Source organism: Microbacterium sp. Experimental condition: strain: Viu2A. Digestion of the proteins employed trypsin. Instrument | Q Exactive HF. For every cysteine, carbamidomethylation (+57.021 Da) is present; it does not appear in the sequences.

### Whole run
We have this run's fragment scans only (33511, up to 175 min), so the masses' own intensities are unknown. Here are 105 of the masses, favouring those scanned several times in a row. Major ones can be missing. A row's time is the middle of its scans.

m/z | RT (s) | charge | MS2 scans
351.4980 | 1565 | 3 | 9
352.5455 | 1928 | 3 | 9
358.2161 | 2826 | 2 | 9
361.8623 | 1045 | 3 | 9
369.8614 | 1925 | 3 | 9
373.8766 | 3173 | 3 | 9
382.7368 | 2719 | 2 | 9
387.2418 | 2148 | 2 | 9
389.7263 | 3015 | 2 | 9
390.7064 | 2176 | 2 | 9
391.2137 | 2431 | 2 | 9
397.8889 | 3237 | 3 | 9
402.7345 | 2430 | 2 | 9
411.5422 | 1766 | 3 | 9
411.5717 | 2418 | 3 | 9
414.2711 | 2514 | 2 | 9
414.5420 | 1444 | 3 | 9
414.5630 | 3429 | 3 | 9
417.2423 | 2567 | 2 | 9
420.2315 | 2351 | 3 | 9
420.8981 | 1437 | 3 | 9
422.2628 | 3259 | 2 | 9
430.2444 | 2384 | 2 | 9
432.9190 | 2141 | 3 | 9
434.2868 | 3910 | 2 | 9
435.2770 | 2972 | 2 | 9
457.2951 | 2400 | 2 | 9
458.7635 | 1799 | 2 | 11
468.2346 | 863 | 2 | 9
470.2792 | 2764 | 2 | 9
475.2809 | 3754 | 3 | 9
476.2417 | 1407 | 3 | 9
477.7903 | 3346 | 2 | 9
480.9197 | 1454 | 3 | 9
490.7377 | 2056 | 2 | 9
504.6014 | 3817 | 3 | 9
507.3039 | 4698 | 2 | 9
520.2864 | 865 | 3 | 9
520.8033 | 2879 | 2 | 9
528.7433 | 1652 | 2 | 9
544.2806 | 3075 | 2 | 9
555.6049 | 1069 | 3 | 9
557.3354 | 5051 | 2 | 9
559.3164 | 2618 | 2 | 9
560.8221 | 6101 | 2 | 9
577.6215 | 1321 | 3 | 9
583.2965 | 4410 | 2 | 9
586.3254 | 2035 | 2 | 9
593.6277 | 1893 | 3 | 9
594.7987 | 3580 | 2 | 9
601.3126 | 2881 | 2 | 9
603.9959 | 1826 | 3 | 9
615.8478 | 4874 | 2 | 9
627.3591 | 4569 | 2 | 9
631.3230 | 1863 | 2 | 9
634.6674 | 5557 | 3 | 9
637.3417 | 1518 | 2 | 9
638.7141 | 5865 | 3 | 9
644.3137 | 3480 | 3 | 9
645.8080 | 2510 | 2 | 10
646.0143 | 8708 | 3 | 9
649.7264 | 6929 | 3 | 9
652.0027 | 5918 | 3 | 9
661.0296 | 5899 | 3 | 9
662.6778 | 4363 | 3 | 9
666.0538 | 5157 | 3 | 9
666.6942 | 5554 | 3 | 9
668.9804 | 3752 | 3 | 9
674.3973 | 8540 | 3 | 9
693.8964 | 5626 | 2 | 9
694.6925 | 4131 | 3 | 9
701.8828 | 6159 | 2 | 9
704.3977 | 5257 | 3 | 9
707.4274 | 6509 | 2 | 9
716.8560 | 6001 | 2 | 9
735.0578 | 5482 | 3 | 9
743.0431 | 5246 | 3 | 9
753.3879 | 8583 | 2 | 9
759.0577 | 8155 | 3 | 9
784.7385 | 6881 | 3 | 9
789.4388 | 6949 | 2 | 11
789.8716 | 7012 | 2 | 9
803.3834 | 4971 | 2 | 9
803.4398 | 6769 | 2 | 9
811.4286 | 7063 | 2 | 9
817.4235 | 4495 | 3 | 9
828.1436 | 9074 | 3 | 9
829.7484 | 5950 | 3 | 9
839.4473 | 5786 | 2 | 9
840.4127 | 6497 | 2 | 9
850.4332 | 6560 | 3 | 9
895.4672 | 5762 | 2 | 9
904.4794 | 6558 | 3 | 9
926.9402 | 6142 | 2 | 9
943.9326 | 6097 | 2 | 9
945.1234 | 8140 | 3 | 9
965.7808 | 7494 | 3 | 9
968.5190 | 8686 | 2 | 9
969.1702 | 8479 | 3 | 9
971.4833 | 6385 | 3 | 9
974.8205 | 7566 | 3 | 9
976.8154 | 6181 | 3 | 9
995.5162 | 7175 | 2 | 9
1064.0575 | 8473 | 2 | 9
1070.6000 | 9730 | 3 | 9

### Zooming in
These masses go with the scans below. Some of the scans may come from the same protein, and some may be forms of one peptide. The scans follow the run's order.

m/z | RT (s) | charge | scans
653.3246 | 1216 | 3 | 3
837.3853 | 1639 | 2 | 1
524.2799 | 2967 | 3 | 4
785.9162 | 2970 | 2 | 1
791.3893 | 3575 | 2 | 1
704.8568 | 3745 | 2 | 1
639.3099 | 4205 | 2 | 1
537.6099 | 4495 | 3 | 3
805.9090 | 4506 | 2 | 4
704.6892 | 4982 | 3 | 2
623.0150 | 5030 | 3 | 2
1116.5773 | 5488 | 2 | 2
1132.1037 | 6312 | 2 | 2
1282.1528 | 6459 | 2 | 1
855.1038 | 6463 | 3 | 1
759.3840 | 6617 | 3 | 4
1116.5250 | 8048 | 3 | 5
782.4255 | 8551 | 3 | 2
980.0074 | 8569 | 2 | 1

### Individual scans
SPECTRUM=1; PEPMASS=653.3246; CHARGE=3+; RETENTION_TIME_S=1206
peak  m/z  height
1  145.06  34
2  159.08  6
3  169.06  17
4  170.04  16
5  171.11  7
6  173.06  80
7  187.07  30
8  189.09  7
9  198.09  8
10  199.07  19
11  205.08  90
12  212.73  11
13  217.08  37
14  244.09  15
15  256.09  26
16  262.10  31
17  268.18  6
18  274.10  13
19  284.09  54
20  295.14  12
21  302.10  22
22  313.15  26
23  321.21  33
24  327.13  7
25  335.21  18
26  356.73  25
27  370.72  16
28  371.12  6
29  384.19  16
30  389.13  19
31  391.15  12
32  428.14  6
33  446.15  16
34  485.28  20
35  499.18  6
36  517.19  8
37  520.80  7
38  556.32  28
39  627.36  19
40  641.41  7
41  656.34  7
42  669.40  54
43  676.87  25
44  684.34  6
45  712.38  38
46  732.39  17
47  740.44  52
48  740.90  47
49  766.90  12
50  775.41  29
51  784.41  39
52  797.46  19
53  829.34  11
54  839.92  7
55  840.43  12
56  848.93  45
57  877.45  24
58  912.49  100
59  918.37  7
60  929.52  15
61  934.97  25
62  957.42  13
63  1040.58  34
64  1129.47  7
Best hit: KRAEALAGDKPTNAGSEGDA
Assignment confidence: almost certain, 99%
Source protein: Protein translocase subunit SecD (secD, A0AAD4A056, Microbacterium maritypicum)
Peak labels: 145.06 internal-GS | 173.06 internal-GD | 187.07 y2-H2O | 189.09 internal-SE-CO | 199.07 internal-SE-H2O | 205.08 y2 | 217.08 internal-SE | 244.09 y3-H2O | 256.09 internal-GSE-H2O | 262.10 y3 | 268.18 b2-NH3 | 274.10 internal-GSE | 284.09 internal-EGD-H2O | 295.14 internal-PTN-H2O | 302.10 internal-EGD | 313.15 internal-PTN | 335.21 b6^2 | 370.72 b7^2 | 384.19 internal-PTNA | 389.13 internal-SEGD | 391.15 y4 | 485.28 b4 | 517.19 y6-H2O | 520.80 b10^2 | 556.32 b5 | 641.41 a6 | 669.40 b6 | 676.87 b13^2 | 712.38 b14^2 | 732.39 b15-NH3^2 | 740.44 b7 | 740.90 b15^2 | 775.41 b16-H2O^2 | 784.41 b16^2 | 797.46 b8 | 839.92 b17-H2O^2 | 840.43 b17-NH3^2 | 848.93 b17^2 | 877.45 b18^2 | 912.49 b9 | 918.37 y10 | 934.97 b19^2 | 1040.58 b10

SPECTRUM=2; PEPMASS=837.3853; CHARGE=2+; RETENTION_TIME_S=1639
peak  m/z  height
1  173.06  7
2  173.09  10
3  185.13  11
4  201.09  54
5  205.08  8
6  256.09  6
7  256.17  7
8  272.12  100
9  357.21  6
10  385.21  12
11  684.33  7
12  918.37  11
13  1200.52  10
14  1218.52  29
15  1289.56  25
Against scan 1, the neutral mass is about 284.20 Da lighter. Shared peaks include that scan's y2 and y10. Shifted by that mass: that scan's b4 to 201.09 (b2 here), b5 to 272.12 (b3 here), b6 to 385.21 (b4 here).
Best hit: AEALAGDKPTNAGSEGDA
Assignment confidence: highly likely, 90%
Source protein: Protein translocase subunit SecD (secD, A0AAD4A056, Microbacterium maritypicum)
Peak labels: 173.06 internal-GD | 173.09 a2 | 185.13 internal-AL | 201.09 b2 | 205.08 y2 | 256.17 internal-ALA | 272.12 b3 | 357.21 a4 | 385.21 b4 | 918.37 y10 | 1200.52 y13-H2O | 1218.52 y13 | 1289.56 y14

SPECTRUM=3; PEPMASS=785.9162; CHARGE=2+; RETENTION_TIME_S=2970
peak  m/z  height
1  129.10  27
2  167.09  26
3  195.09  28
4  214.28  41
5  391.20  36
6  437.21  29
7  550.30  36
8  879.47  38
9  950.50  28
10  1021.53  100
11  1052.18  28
Best hit: ELGHLAADEFVNKK
Assignment confidence: highly likely, 90%
Source protein: NAD-dependent succinate-semialdehyde dehydrogenase (F6W70_03230, A0AAD3X368, Microbacterium maritypicum)
Peak labels: 129.10 y1-H2O | 167.09 internal-GH-CO | 195.09 internal-GH | 437.21 b4 | 550.30 b5 | 879.47 y7 | 950.50 y8 | 1021.53 y9

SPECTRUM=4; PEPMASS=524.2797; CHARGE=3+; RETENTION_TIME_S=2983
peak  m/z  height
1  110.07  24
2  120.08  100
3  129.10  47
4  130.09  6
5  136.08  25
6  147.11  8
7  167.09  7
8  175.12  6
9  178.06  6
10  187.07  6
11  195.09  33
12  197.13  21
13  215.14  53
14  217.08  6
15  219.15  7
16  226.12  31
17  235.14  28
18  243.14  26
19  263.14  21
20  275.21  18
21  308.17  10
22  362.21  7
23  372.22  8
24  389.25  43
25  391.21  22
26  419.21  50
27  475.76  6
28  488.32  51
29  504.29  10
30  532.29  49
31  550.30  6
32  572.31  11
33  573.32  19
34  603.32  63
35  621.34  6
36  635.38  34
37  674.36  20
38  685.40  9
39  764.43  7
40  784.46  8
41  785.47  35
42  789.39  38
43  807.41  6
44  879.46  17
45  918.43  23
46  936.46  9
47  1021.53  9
The same neutral mass as scan 3, in a different charge state and at about the same time. The peaks in common include that scan's b5, y7 and y9.
Best hit: ELGHLAADEFVNKK
Assignment confidence: almost certain, 99%
Source protein: NAD-dependent succinate-semialdehyde dehydrogenase (F6W70_03230, A0AAD3X368, Microbacterium maritypicum)
Peak labels: 110.07 imm H | 120.08 imm F | 129.10 y1-H2O | 130.09 y1-NH3 | 147.11 y1 | 167.09 internal-GH-CO | 187.07 internal-AD | 195.09 internal-GH | 215.14 a2 | 243.14 internal-NK | 275.21 y2 | 372.22 y3-NH3 | 389.25 y3 | 419.21 b4-H2O | 475.76 y8^2 | 488.32 y4 | 532.29 b5-H2O | 550.30 b5 | 603.32 b6-H2O | 621.34 b6 | 635.38 y5 | 674.36 b7-H2O | 764.43 y6 | 789.39 b8-H2O | 807.41 b8 | 879.46 y7 | 918.43 b9-H2O | 936.46 b9 | 1021.53 y9

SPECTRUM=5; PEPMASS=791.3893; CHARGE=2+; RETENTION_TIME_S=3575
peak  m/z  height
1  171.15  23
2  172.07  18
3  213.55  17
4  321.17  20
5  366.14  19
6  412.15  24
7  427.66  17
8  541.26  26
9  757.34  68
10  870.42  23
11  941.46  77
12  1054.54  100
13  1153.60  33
Best hit: AGNGEVIAISEGYSSK
Assignment confidence: highly likely, 90%
Source protein: UPF0339 protein (F6W70_13280, A0A4Y4BAU2, Microbacterium maritypicum)
Peak labels: 172.07 internal-GN | 321.17 y3 | 412.15 b5-NH3 | 541.26 y5 | 757.34 y7 | 870.42 y8 | 941.46 y9 | 1054.54 y10 | 1153.60 y11

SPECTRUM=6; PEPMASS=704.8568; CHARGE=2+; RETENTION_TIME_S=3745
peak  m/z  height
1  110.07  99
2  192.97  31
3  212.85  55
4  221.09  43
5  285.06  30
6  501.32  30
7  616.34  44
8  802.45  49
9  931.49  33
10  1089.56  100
Best hit: YGVGTESVDLAAAR
Assignment confidence: highly likely, 90%
Source protein: Phosphoglycerate dehydrogenase (F6W70_01600, A0AAD3X353, Microbacterium maritypicum)
Peak labels: 221.09 b2 | 501.32 y5 | 616.34 y6 | 802.45 y8 | 931.49 y9 | 1089.56 y11

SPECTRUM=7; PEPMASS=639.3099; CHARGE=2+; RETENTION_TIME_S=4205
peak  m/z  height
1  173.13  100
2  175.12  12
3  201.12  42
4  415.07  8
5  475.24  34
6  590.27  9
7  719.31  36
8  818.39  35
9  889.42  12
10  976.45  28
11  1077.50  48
Best hit: SITSAVEDGWGR
Assignment confidence: almost certain, 99%
Source protein: Protein translocase subunit SecD (secD, A0AAD4A056, Microbacterium maritypicum)
Peak labels: 173.13 a2 | 175.12 y1 | 201.12 b2 | 475.24 y4 | 590.27 y5 | 719.31 y6 | 818.39 y7 | 889.42 y8 | 976.45 y9 | 1077.50 y10

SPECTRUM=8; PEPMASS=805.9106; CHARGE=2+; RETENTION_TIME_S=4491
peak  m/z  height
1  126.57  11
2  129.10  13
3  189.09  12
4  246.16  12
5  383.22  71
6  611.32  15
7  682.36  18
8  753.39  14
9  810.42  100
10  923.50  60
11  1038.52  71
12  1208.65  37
Best hit: VSTDGLDLGAALDHAR
Assignment confidence: almost certain, 99%
Source protein: Putative phenylacetic acid degradation protein PaaN (MLI01_12710, A0A4Y4B432, Microbacterium maritypicum)
Peak labels: 189.09 internal-ST | 246.16 y2 | 383.22 y3 | 611.32 y5 | 682.36 y6 | 753.39 y7 | 810.42 y8 | 923.50 y9 | 1038.52 y10 | 1208.65 y12

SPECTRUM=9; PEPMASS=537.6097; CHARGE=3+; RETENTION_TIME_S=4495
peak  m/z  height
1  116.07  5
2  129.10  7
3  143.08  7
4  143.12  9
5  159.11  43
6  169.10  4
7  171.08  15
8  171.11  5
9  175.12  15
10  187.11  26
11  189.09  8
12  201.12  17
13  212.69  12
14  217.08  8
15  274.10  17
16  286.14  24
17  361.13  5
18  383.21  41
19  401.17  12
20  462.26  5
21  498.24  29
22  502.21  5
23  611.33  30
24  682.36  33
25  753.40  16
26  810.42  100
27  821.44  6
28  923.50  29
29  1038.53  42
Same neutral mass as scan 8, at another charge and at about the same time. The peaks in common include scan 8's y3, y5, y6, y7, y8, y9 and y10.
Best hit: VSTDGLDLGAALDHAR
Assignment confidence: almost certain, 99%
Source protein: Putative phenylacetic acid degradation protein PaaN (MLI01_12710, A0A4Y4B432, Microbacterium maritypicum)
Peak labels: 143.08 internal-AA | 143.12 internal-GL-CO | 159.11 a2 | 169.10 b2-H2O | 171.08 internal-ST-H2O | 171.11 internal-GL | 175.12 y1 | 187.11 b2 | 189.09 internal-ST | 217.08 internal-TD | 274.10 internal-TDG | 286.14 internal-DGL | 361.13 internal-STDG | 383.21 y3 | 401.17 internal-DGLD | 462.26 y9^2 | 498.24 y4 | 611.33 y5 | 682.36 y6 | 753.40 y7 | 810.42 y8 | 923.50 y9 | 1038.53 y10

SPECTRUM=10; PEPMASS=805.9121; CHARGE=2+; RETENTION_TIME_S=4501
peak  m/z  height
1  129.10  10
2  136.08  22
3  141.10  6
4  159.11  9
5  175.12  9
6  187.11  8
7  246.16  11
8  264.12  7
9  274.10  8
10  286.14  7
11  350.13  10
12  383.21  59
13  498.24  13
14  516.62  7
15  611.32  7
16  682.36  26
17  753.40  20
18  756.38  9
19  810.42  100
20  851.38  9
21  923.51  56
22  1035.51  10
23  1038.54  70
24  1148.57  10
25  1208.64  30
Same neutral mass as scan 9, at another charge and at about the same time. Recurring here: that scan's y3, y4, y5, y6, y7, y8, y9 and y10.
Best hit: VSTDGLDLGAALDHAR
Assignment confidence: almost certain, 99%
Source protein: Putative phenylacetic acid degradation protein PaaN (MLI01_12710, A0A4Y4B432, Microbacterium maritypicum)
Peak labels: 159.11 a2 | 175.12 y1 | 187.11 b2 | 246.16 y2 | 274.10 internal-TDG | 286.14 internal-DGL | 383.21 y3 | 498.24 y4 | 611.32 y5 | 682.36 y6 | 753.40 y7 | 756.38 y15^2 | 810.42 y8 | 923.51 y9 | 1038.54 y10 | 1208.64 y12

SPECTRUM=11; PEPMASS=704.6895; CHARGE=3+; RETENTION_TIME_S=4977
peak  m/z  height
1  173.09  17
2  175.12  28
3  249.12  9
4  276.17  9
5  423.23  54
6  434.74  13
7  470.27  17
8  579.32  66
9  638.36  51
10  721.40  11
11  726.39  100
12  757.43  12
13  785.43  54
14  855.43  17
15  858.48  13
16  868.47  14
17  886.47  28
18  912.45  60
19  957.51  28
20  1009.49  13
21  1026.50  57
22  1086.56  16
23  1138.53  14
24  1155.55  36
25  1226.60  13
Best hit: VVRDPAFTAENGEFGVFTR
Assignment confidence: almost certain, 99%
Source protein: ATP-grasp domain-containing protein (F6W70_15260, A0A4Y4B6G9, Microbacterium maritypicum)
Peak labels: 173.09 internal-TA | 175.12 y1 | 249.12 internal-FT | 276.17 y2 | 423.23 y3 | 434.74 b8-H2O^2 | 470.27 b4 | 579.32 y5 | 638.36 b6 | 726.39 y6 | 757.43 a7 | 785.43 b7 | 855.43 y7 | 858.48 a8 | 868.47 b8-H2O | 886.47 b8 | 912.45 y8 | 957.51 b9 | 1009.49 y9-NH3 | 1026.50 y9 | 1086.56 b10 | 1138.53 y10-NH3 | 1155.55 y10 | 1226.60 y11

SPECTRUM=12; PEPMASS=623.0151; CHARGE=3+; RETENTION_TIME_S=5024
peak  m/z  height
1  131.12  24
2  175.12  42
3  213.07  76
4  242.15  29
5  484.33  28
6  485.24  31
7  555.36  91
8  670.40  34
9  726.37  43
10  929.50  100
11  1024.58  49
Best hit: LQAGGGELVIGTTDAPIVR
Assignment confidence: highly likely, 90%
Source protein: Putative phenylacetic acid degradation protein PaaN (MLI01_12710, A0A4Y4B432, Microbacterium maritypicum)
Peak labels: 175.12 y1 | 242.15 b2 | 484.33 y4 | 555.36 y5 | 670.40 y6 | 726.37 b8 | 929.50 y9 | 1024.58 y10-H2O

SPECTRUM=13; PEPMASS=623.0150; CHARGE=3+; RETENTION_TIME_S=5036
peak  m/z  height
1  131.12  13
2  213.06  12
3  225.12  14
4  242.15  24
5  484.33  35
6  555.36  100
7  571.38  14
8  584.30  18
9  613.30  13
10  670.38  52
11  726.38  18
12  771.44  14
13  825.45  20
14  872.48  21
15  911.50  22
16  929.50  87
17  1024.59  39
The same precursor as scan 12 and at about the same time. Shared peaks include scan 12's b2, b8, y4, y5, y6 and y9.
Best hit: LQAGGGELVIGTTDAPIVR
Assignment confidence: almost certain, 99%
Source protein: Putative phenylacetic acid degradation protein PaaN (MLI01_12710, A0A4Y4B432, Microbacterium maritypicum)
Peak labels: 225.12 b2-NH3 | 242.15 b2 | 484.33 y4 | 555.36 y5 | 613.30 b7 | 670.38 y6 | 726.38 b8 | 771.44 y7 | 825.45 b9 | 872.48 y8 | 911.50 y9-H2O | 929.50 y9 | 1024.59 y10-H2O

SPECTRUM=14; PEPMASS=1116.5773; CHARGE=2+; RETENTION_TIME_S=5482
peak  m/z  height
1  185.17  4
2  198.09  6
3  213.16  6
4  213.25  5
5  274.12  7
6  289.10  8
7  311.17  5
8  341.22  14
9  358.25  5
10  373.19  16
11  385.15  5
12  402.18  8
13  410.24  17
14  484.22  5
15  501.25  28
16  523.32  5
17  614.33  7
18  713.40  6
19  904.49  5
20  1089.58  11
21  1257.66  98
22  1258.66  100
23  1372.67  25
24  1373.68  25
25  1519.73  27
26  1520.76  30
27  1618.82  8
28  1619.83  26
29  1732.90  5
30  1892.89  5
Best hit: VIQCIVFDPAGQTTGSLAGAAR
Assignment confidence: highly likely, 90%
Source protein: Septum formation-related domain-containing protein (F6W70_09430, A0AAD3X7P6, Microbacterium maritypicum)
Peak labels: 185.17 a2 | 213.16 b2 | 274.12 internal-CI | 289.10 internal-QC | 341.22 b3 | 373.19 internal-CIV | 402.18 internal-IQC | 484.22 b4-NH3 | 501.25 b4 | 614.33 b5 | 713.40 b6 | 904.49 y10 | 1257.66 y14 | 1258.66 y14 isotope | 1618.82 y17

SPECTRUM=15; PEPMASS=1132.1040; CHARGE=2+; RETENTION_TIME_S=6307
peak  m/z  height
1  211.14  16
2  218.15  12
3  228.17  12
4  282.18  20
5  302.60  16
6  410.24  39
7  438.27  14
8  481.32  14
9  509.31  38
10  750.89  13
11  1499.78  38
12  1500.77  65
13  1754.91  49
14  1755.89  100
Best hit: VGAPLAPGTPGPVEGADEVIAFAK
Assignment confidence: about even, 60%
Source protein: ATP-grasp domain-containing protein (F6W70_15260, A0A4Y4B6G9, Microbacterium maritypicum), if the peptide is right
Peak labels: 218.15 y2 | 282.18 internal-APL | 438.27 b5 | 481.32 a6 | 509.31 b6 | 1499.78 y15 | 1500.77 y15 isotope | 1754.91 y18

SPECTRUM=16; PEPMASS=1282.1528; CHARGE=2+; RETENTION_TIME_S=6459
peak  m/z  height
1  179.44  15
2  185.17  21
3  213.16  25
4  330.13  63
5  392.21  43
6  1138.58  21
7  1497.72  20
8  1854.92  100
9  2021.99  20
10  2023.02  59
Best hit: LVEEAPAPFLTQEQNDLLYSASK
Assignment confidence: about even, 60%
Source protein: ATP-grasp domain-containing protein (F6W70_15260, A0A4Y4B6G9, Microbacterium maritypicum), if the peptide is right
Peak labels: 185.17 a2 | 213.16 b2 | 330.13 internal-EEA | 392.21 y4 | 1138.58 y10 | 2021.99 y18

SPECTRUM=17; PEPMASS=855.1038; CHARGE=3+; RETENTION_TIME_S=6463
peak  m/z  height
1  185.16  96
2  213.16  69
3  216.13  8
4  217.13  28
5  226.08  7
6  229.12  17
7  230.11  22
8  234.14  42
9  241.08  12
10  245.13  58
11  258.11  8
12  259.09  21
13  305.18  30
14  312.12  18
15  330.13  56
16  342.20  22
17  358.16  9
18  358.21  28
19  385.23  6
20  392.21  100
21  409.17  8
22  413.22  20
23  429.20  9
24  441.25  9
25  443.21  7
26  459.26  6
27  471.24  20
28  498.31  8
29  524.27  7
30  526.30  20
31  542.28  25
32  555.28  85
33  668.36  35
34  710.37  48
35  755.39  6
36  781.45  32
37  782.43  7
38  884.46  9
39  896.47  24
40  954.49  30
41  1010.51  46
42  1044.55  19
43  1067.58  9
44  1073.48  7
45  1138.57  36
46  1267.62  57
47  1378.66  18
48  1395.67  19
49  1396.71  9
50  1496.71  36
Best hit: LVEEAPAPFLTQEQNDLLYSASK
Assignment confidence: almost certain, 99%
Source protein: ATP-grasp domain-containing protein (F6W70_15260, A0A4Y4B6G9, Microbacterium maritypicum)
Peak labels: 185.16 a2 | 213.16 b2 | 216.13 y2-H2O | 217.13 internal-PF-CO | 229.12 internal-VE | 230.11 internal-TQ | 234.14 y2 | 241.08 internal-EE-H2O | 245.13 internal-PF | 258.11 internal-QE | 259.09 internal-EE | 305.18 y3 | 312.12 internal-EEA-H2O | 330.13 internal-EEA | 342.20 b3 | 358.21 internal-PFL | 392.21 y4 | 409.17 internal-YSAS | 413.22 internal-PAPF | 429.20 internal-VEEA | 459.26 internal-PFLT | 471.24 b4 | 524.27 b5-H2O | 526.30 internal-PAPFL | 542.28 b5 | 555.28 y5 | 668.36 y6 | 710.37 b7 | 781.45 y7 | 896.47 y8 | 954.49 b9 | 1010.51 y9 | 1067.58 b10 | 1138.57 y10 | 1267.62 y11 | 1378.66 y12-NH3 | 1395.67 y12 | 1496.71 y13

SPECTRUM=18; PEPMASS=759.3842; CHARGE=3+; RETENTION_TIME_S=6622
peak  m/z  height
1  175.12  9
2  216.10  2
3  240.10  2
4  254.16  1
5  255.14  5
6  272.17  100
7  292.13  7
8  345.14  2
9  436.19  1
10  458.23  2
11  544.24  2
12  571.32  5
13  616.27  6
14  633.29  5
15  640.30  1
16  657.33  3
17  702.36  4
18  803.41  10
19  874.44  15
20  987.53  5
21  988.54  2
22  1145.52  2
Best hit: GAYQNVLATNEQIATMIADPR
Assignment confidence: almost certain, 99%
Source protein: NAD-dependent succinate-semialdehyde dehydrogenase (F6W70_03230, A0AAD3X368, Microbacterium maritypicum)
Peak labels: 175.12 y1 | 216.10 internal-TN | 254.16 y2-H2O | 255.14 y2-NH3 | 272.17 y2 | 292.13 b3 | 345.14 internal-TNE | 458.23 y4 | 571.32 y5 | 616.27 b6-NH3 | 633.29 b6 | 702.36 y6 | 803.41 y7 | 874.44 y8 | 987.53 y9

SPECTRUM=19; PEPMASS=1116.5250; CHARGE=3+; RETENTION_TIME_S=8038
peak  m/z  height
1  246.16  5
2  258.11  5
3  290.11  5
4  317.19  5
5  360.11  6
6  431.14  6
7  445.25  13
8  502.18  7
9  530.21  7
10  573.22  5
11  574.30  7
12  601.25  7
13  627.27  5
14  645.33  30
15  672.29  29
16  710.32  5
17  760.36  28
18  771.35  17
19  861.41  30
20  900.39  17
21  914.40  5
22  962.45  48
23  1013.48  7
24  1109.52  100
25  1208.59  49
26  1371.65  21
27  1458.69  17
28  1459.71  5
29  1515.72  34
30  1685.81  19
Best hit: VADEDAAVELANDTTFGLGSYVFTTDAEQAAR
Assignment confidence: almost certain, 99%
Source protein: a variant or close relative of NAD-dependent succinate-semialdehyde dehydrogenase (F6W70_03230, A0AAD3X368, Microbacterium maritypicum)
Peak labels: 246.16 y2 | 258.11 internal-EQ | 317.19 y3 | 360.11 internal-DED | 445.25 y4 | 530.21 b5 | 574.30 y5 | 601.25 b6 | 645.33 y6 | 672.29 b7 | 760.36 y7 | 771.35 b8 | 861.41 y8 | 900.39 b9 | 962.45 y9 | 1013.48 b10 | 1109.52 y10 | 1208.59 y11 | 1371.65 y12 | 1458.69 y13 | 1515.72 y14 | 1685.81 y16

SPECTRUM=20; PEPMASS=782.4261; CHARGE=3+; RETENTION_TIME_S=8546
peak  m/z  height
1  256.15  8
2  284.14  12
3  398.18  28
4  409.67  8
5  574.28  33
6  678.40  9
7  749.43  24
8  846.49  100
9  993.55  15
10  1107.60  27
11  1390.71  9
Best hit: SSLGPLVGIMPWNFPAYQIVR
Assignment confidence: highly likely, 90%
Source protein: NAD-dependent succinate-semialdehyde dehydrogenase (F6W70_03230, A0AAD3X368, Microbacterium maritypicum)
Peak labels: 256.15 internal-PW-CO | 284.14 internal-PW | 398.18 internal-PWN | 678.40 y5 | 749.43 y6 | 846.49 y7 | 993.55 y8 | 1107.60 y9 | 1390.71 y11

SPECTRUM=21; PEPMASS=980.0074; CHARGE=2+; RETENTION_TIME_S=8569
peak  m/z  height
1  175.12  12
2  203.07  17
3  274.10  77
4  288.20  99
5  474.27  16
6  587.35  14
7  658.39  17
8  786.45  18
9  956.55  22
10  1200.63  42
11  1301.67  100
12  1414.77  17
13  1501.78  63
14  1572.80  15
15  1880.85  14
Best hit: SDALASLTDEGLQALADLR
Assignment confidence: almost certain, 99%
Source protein: Tyrosine-protein phosphatase (F6W70_02780, A0AAD3ZYV8, Microbacterium maritypicum)
Peak labels: 175.12 y1 | 203.07 b2 | 274.10 b3 | 288.20 y2 | 474.27 y4 | 587.35 y5 | 658.39 y6 | 786.45 y7 | 956.55 y9 | 1200.63 y11 | 1301.67 y12 | 1414.77 y13 | 1501.78 y14 | 1572.80 y15

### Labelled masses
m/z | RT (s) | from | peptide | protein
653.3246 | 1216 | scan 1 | KRAEALAGDKPTNAGSEGDA | secD
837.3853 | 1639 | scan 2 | AEALAGDKPTNAGSEGDA | secD
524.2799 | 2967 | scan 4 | ELGHLAADEFVNKK | NAD-dependent succinate-semialdehyde dehydrogenase (A0AAD3X368)
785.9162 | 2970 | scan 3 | ELGHLAADEFVNKK | NAD-dependent succinate-semialdehyde dehydrogenase (A0AAD3X368)
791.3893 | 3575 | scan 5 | AGNGEVIAISEGYSSK | UPF0339 protein (A0A4Y4BAU2)
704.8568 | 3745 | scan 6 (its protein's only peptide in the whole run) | YGVGTESVDLAAAR | Phosphoglycerate dehydrogenase (A0AAD3X353) (rests on one peptide)
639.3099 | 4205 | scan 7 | SITSAVEDGWGR | secD
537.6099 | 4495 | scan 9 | VSTDGLDLGAALDHAR | Putative phenylacetic acid degradation protein PaaN (A0A4Y4B432)
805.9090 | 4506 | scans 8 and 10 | VSTDGLDLGAALDHAR | Putative phenylacetic acid degradation protein PaaN (A0A4Y4B432)
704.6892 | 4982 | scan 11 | VVRDPAFTAENGEFGVFTR | ATP-grasp domain-containing protein (A0A4Y4B6G9)
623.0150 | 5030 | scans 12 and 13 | LQAGGGELVIGTTDAPIVR | Putative phenylacetic acid degradation protein PaaN (A0A4Y4B432)
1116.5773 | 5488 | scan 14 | VIQCIVFDPAGQTTGSLAGAAR | Septum formation-related domain-containing protein (A0AAD3X7P6)
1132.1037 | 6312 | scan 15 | VGAPLAPGTPGPVEGADEVIAFAK (uncertain) | ATP-grasp domain-containing protein (A0A4Y4B6G9), if the peptide is right
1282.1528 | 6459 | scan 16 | LVEEAPAPFLTQEQNDLLYSASK (uncertain) | ATP-grasp domain-containing protein (A0A4Y4B6G9), if the peptide is right
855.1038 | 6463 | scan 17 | LVEEAPAPFLTQEQNDLLYSASK | ATP-grasp domain-containing protein (A0A4Y4B6G9)
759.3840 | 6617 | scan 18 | GAYQNVLATNEQIATMIADPR | NAD-dependent succinate-semialdehyde dehydrogenase (A0AAD3X368)
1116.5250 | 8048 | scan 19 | VADEDAAVELANDTTFGLGSYVFTTDAEQAAR | a variant or close relative of NAD-dependent succinate-semialdehyde dehydrogenase (A0AAD3X368)
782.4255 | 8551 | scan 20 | SSLGPLVGIMPWNFPAYQIVR | NAD-dependent succinate-semialdehyde dehydrogenase (A0AAD3X368)
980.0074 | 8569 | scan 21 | SDALASLTDEGLQALADLR | Tyrosine-protein phosphatase (A0AAD3ZYV8)

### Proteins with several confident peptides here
- Scans 1, 2 and 7: 3 peptides of Protein translocase subunit SecD (secD, A0AAD4A056, Microbacterium maritypicum). These scans cover residues 435-446 and 563-582 of its 582 residues.
- Scans 3, 4, 18, 19 and 20: 4 peptides of NAD-dependent succinate-semialdehyde dehydrogenase (F6W70_03230, A0AAD3X368, Microbacterium maritypicum) or of its close relatives.
- Scans 8, 9, 10, 12 and 13: 2 peptides of Putative phenylacetic acid degradation protein PaaN (MLI01_12710, A0A4Y4B432, Microbacterium maritypicum). These scans cover residues 37-52 and 357-375 of its 693 residues.
- Scans 11 and 17: 2 peptides of ATP-grasp domain-containing protein (F6W70_15260, A0A4Y4B6G9, Microbacterium maritypicum). These scans cover residues 240-262 and 425-443 of its 588 residues. Scans 15 and 16 may belong here too.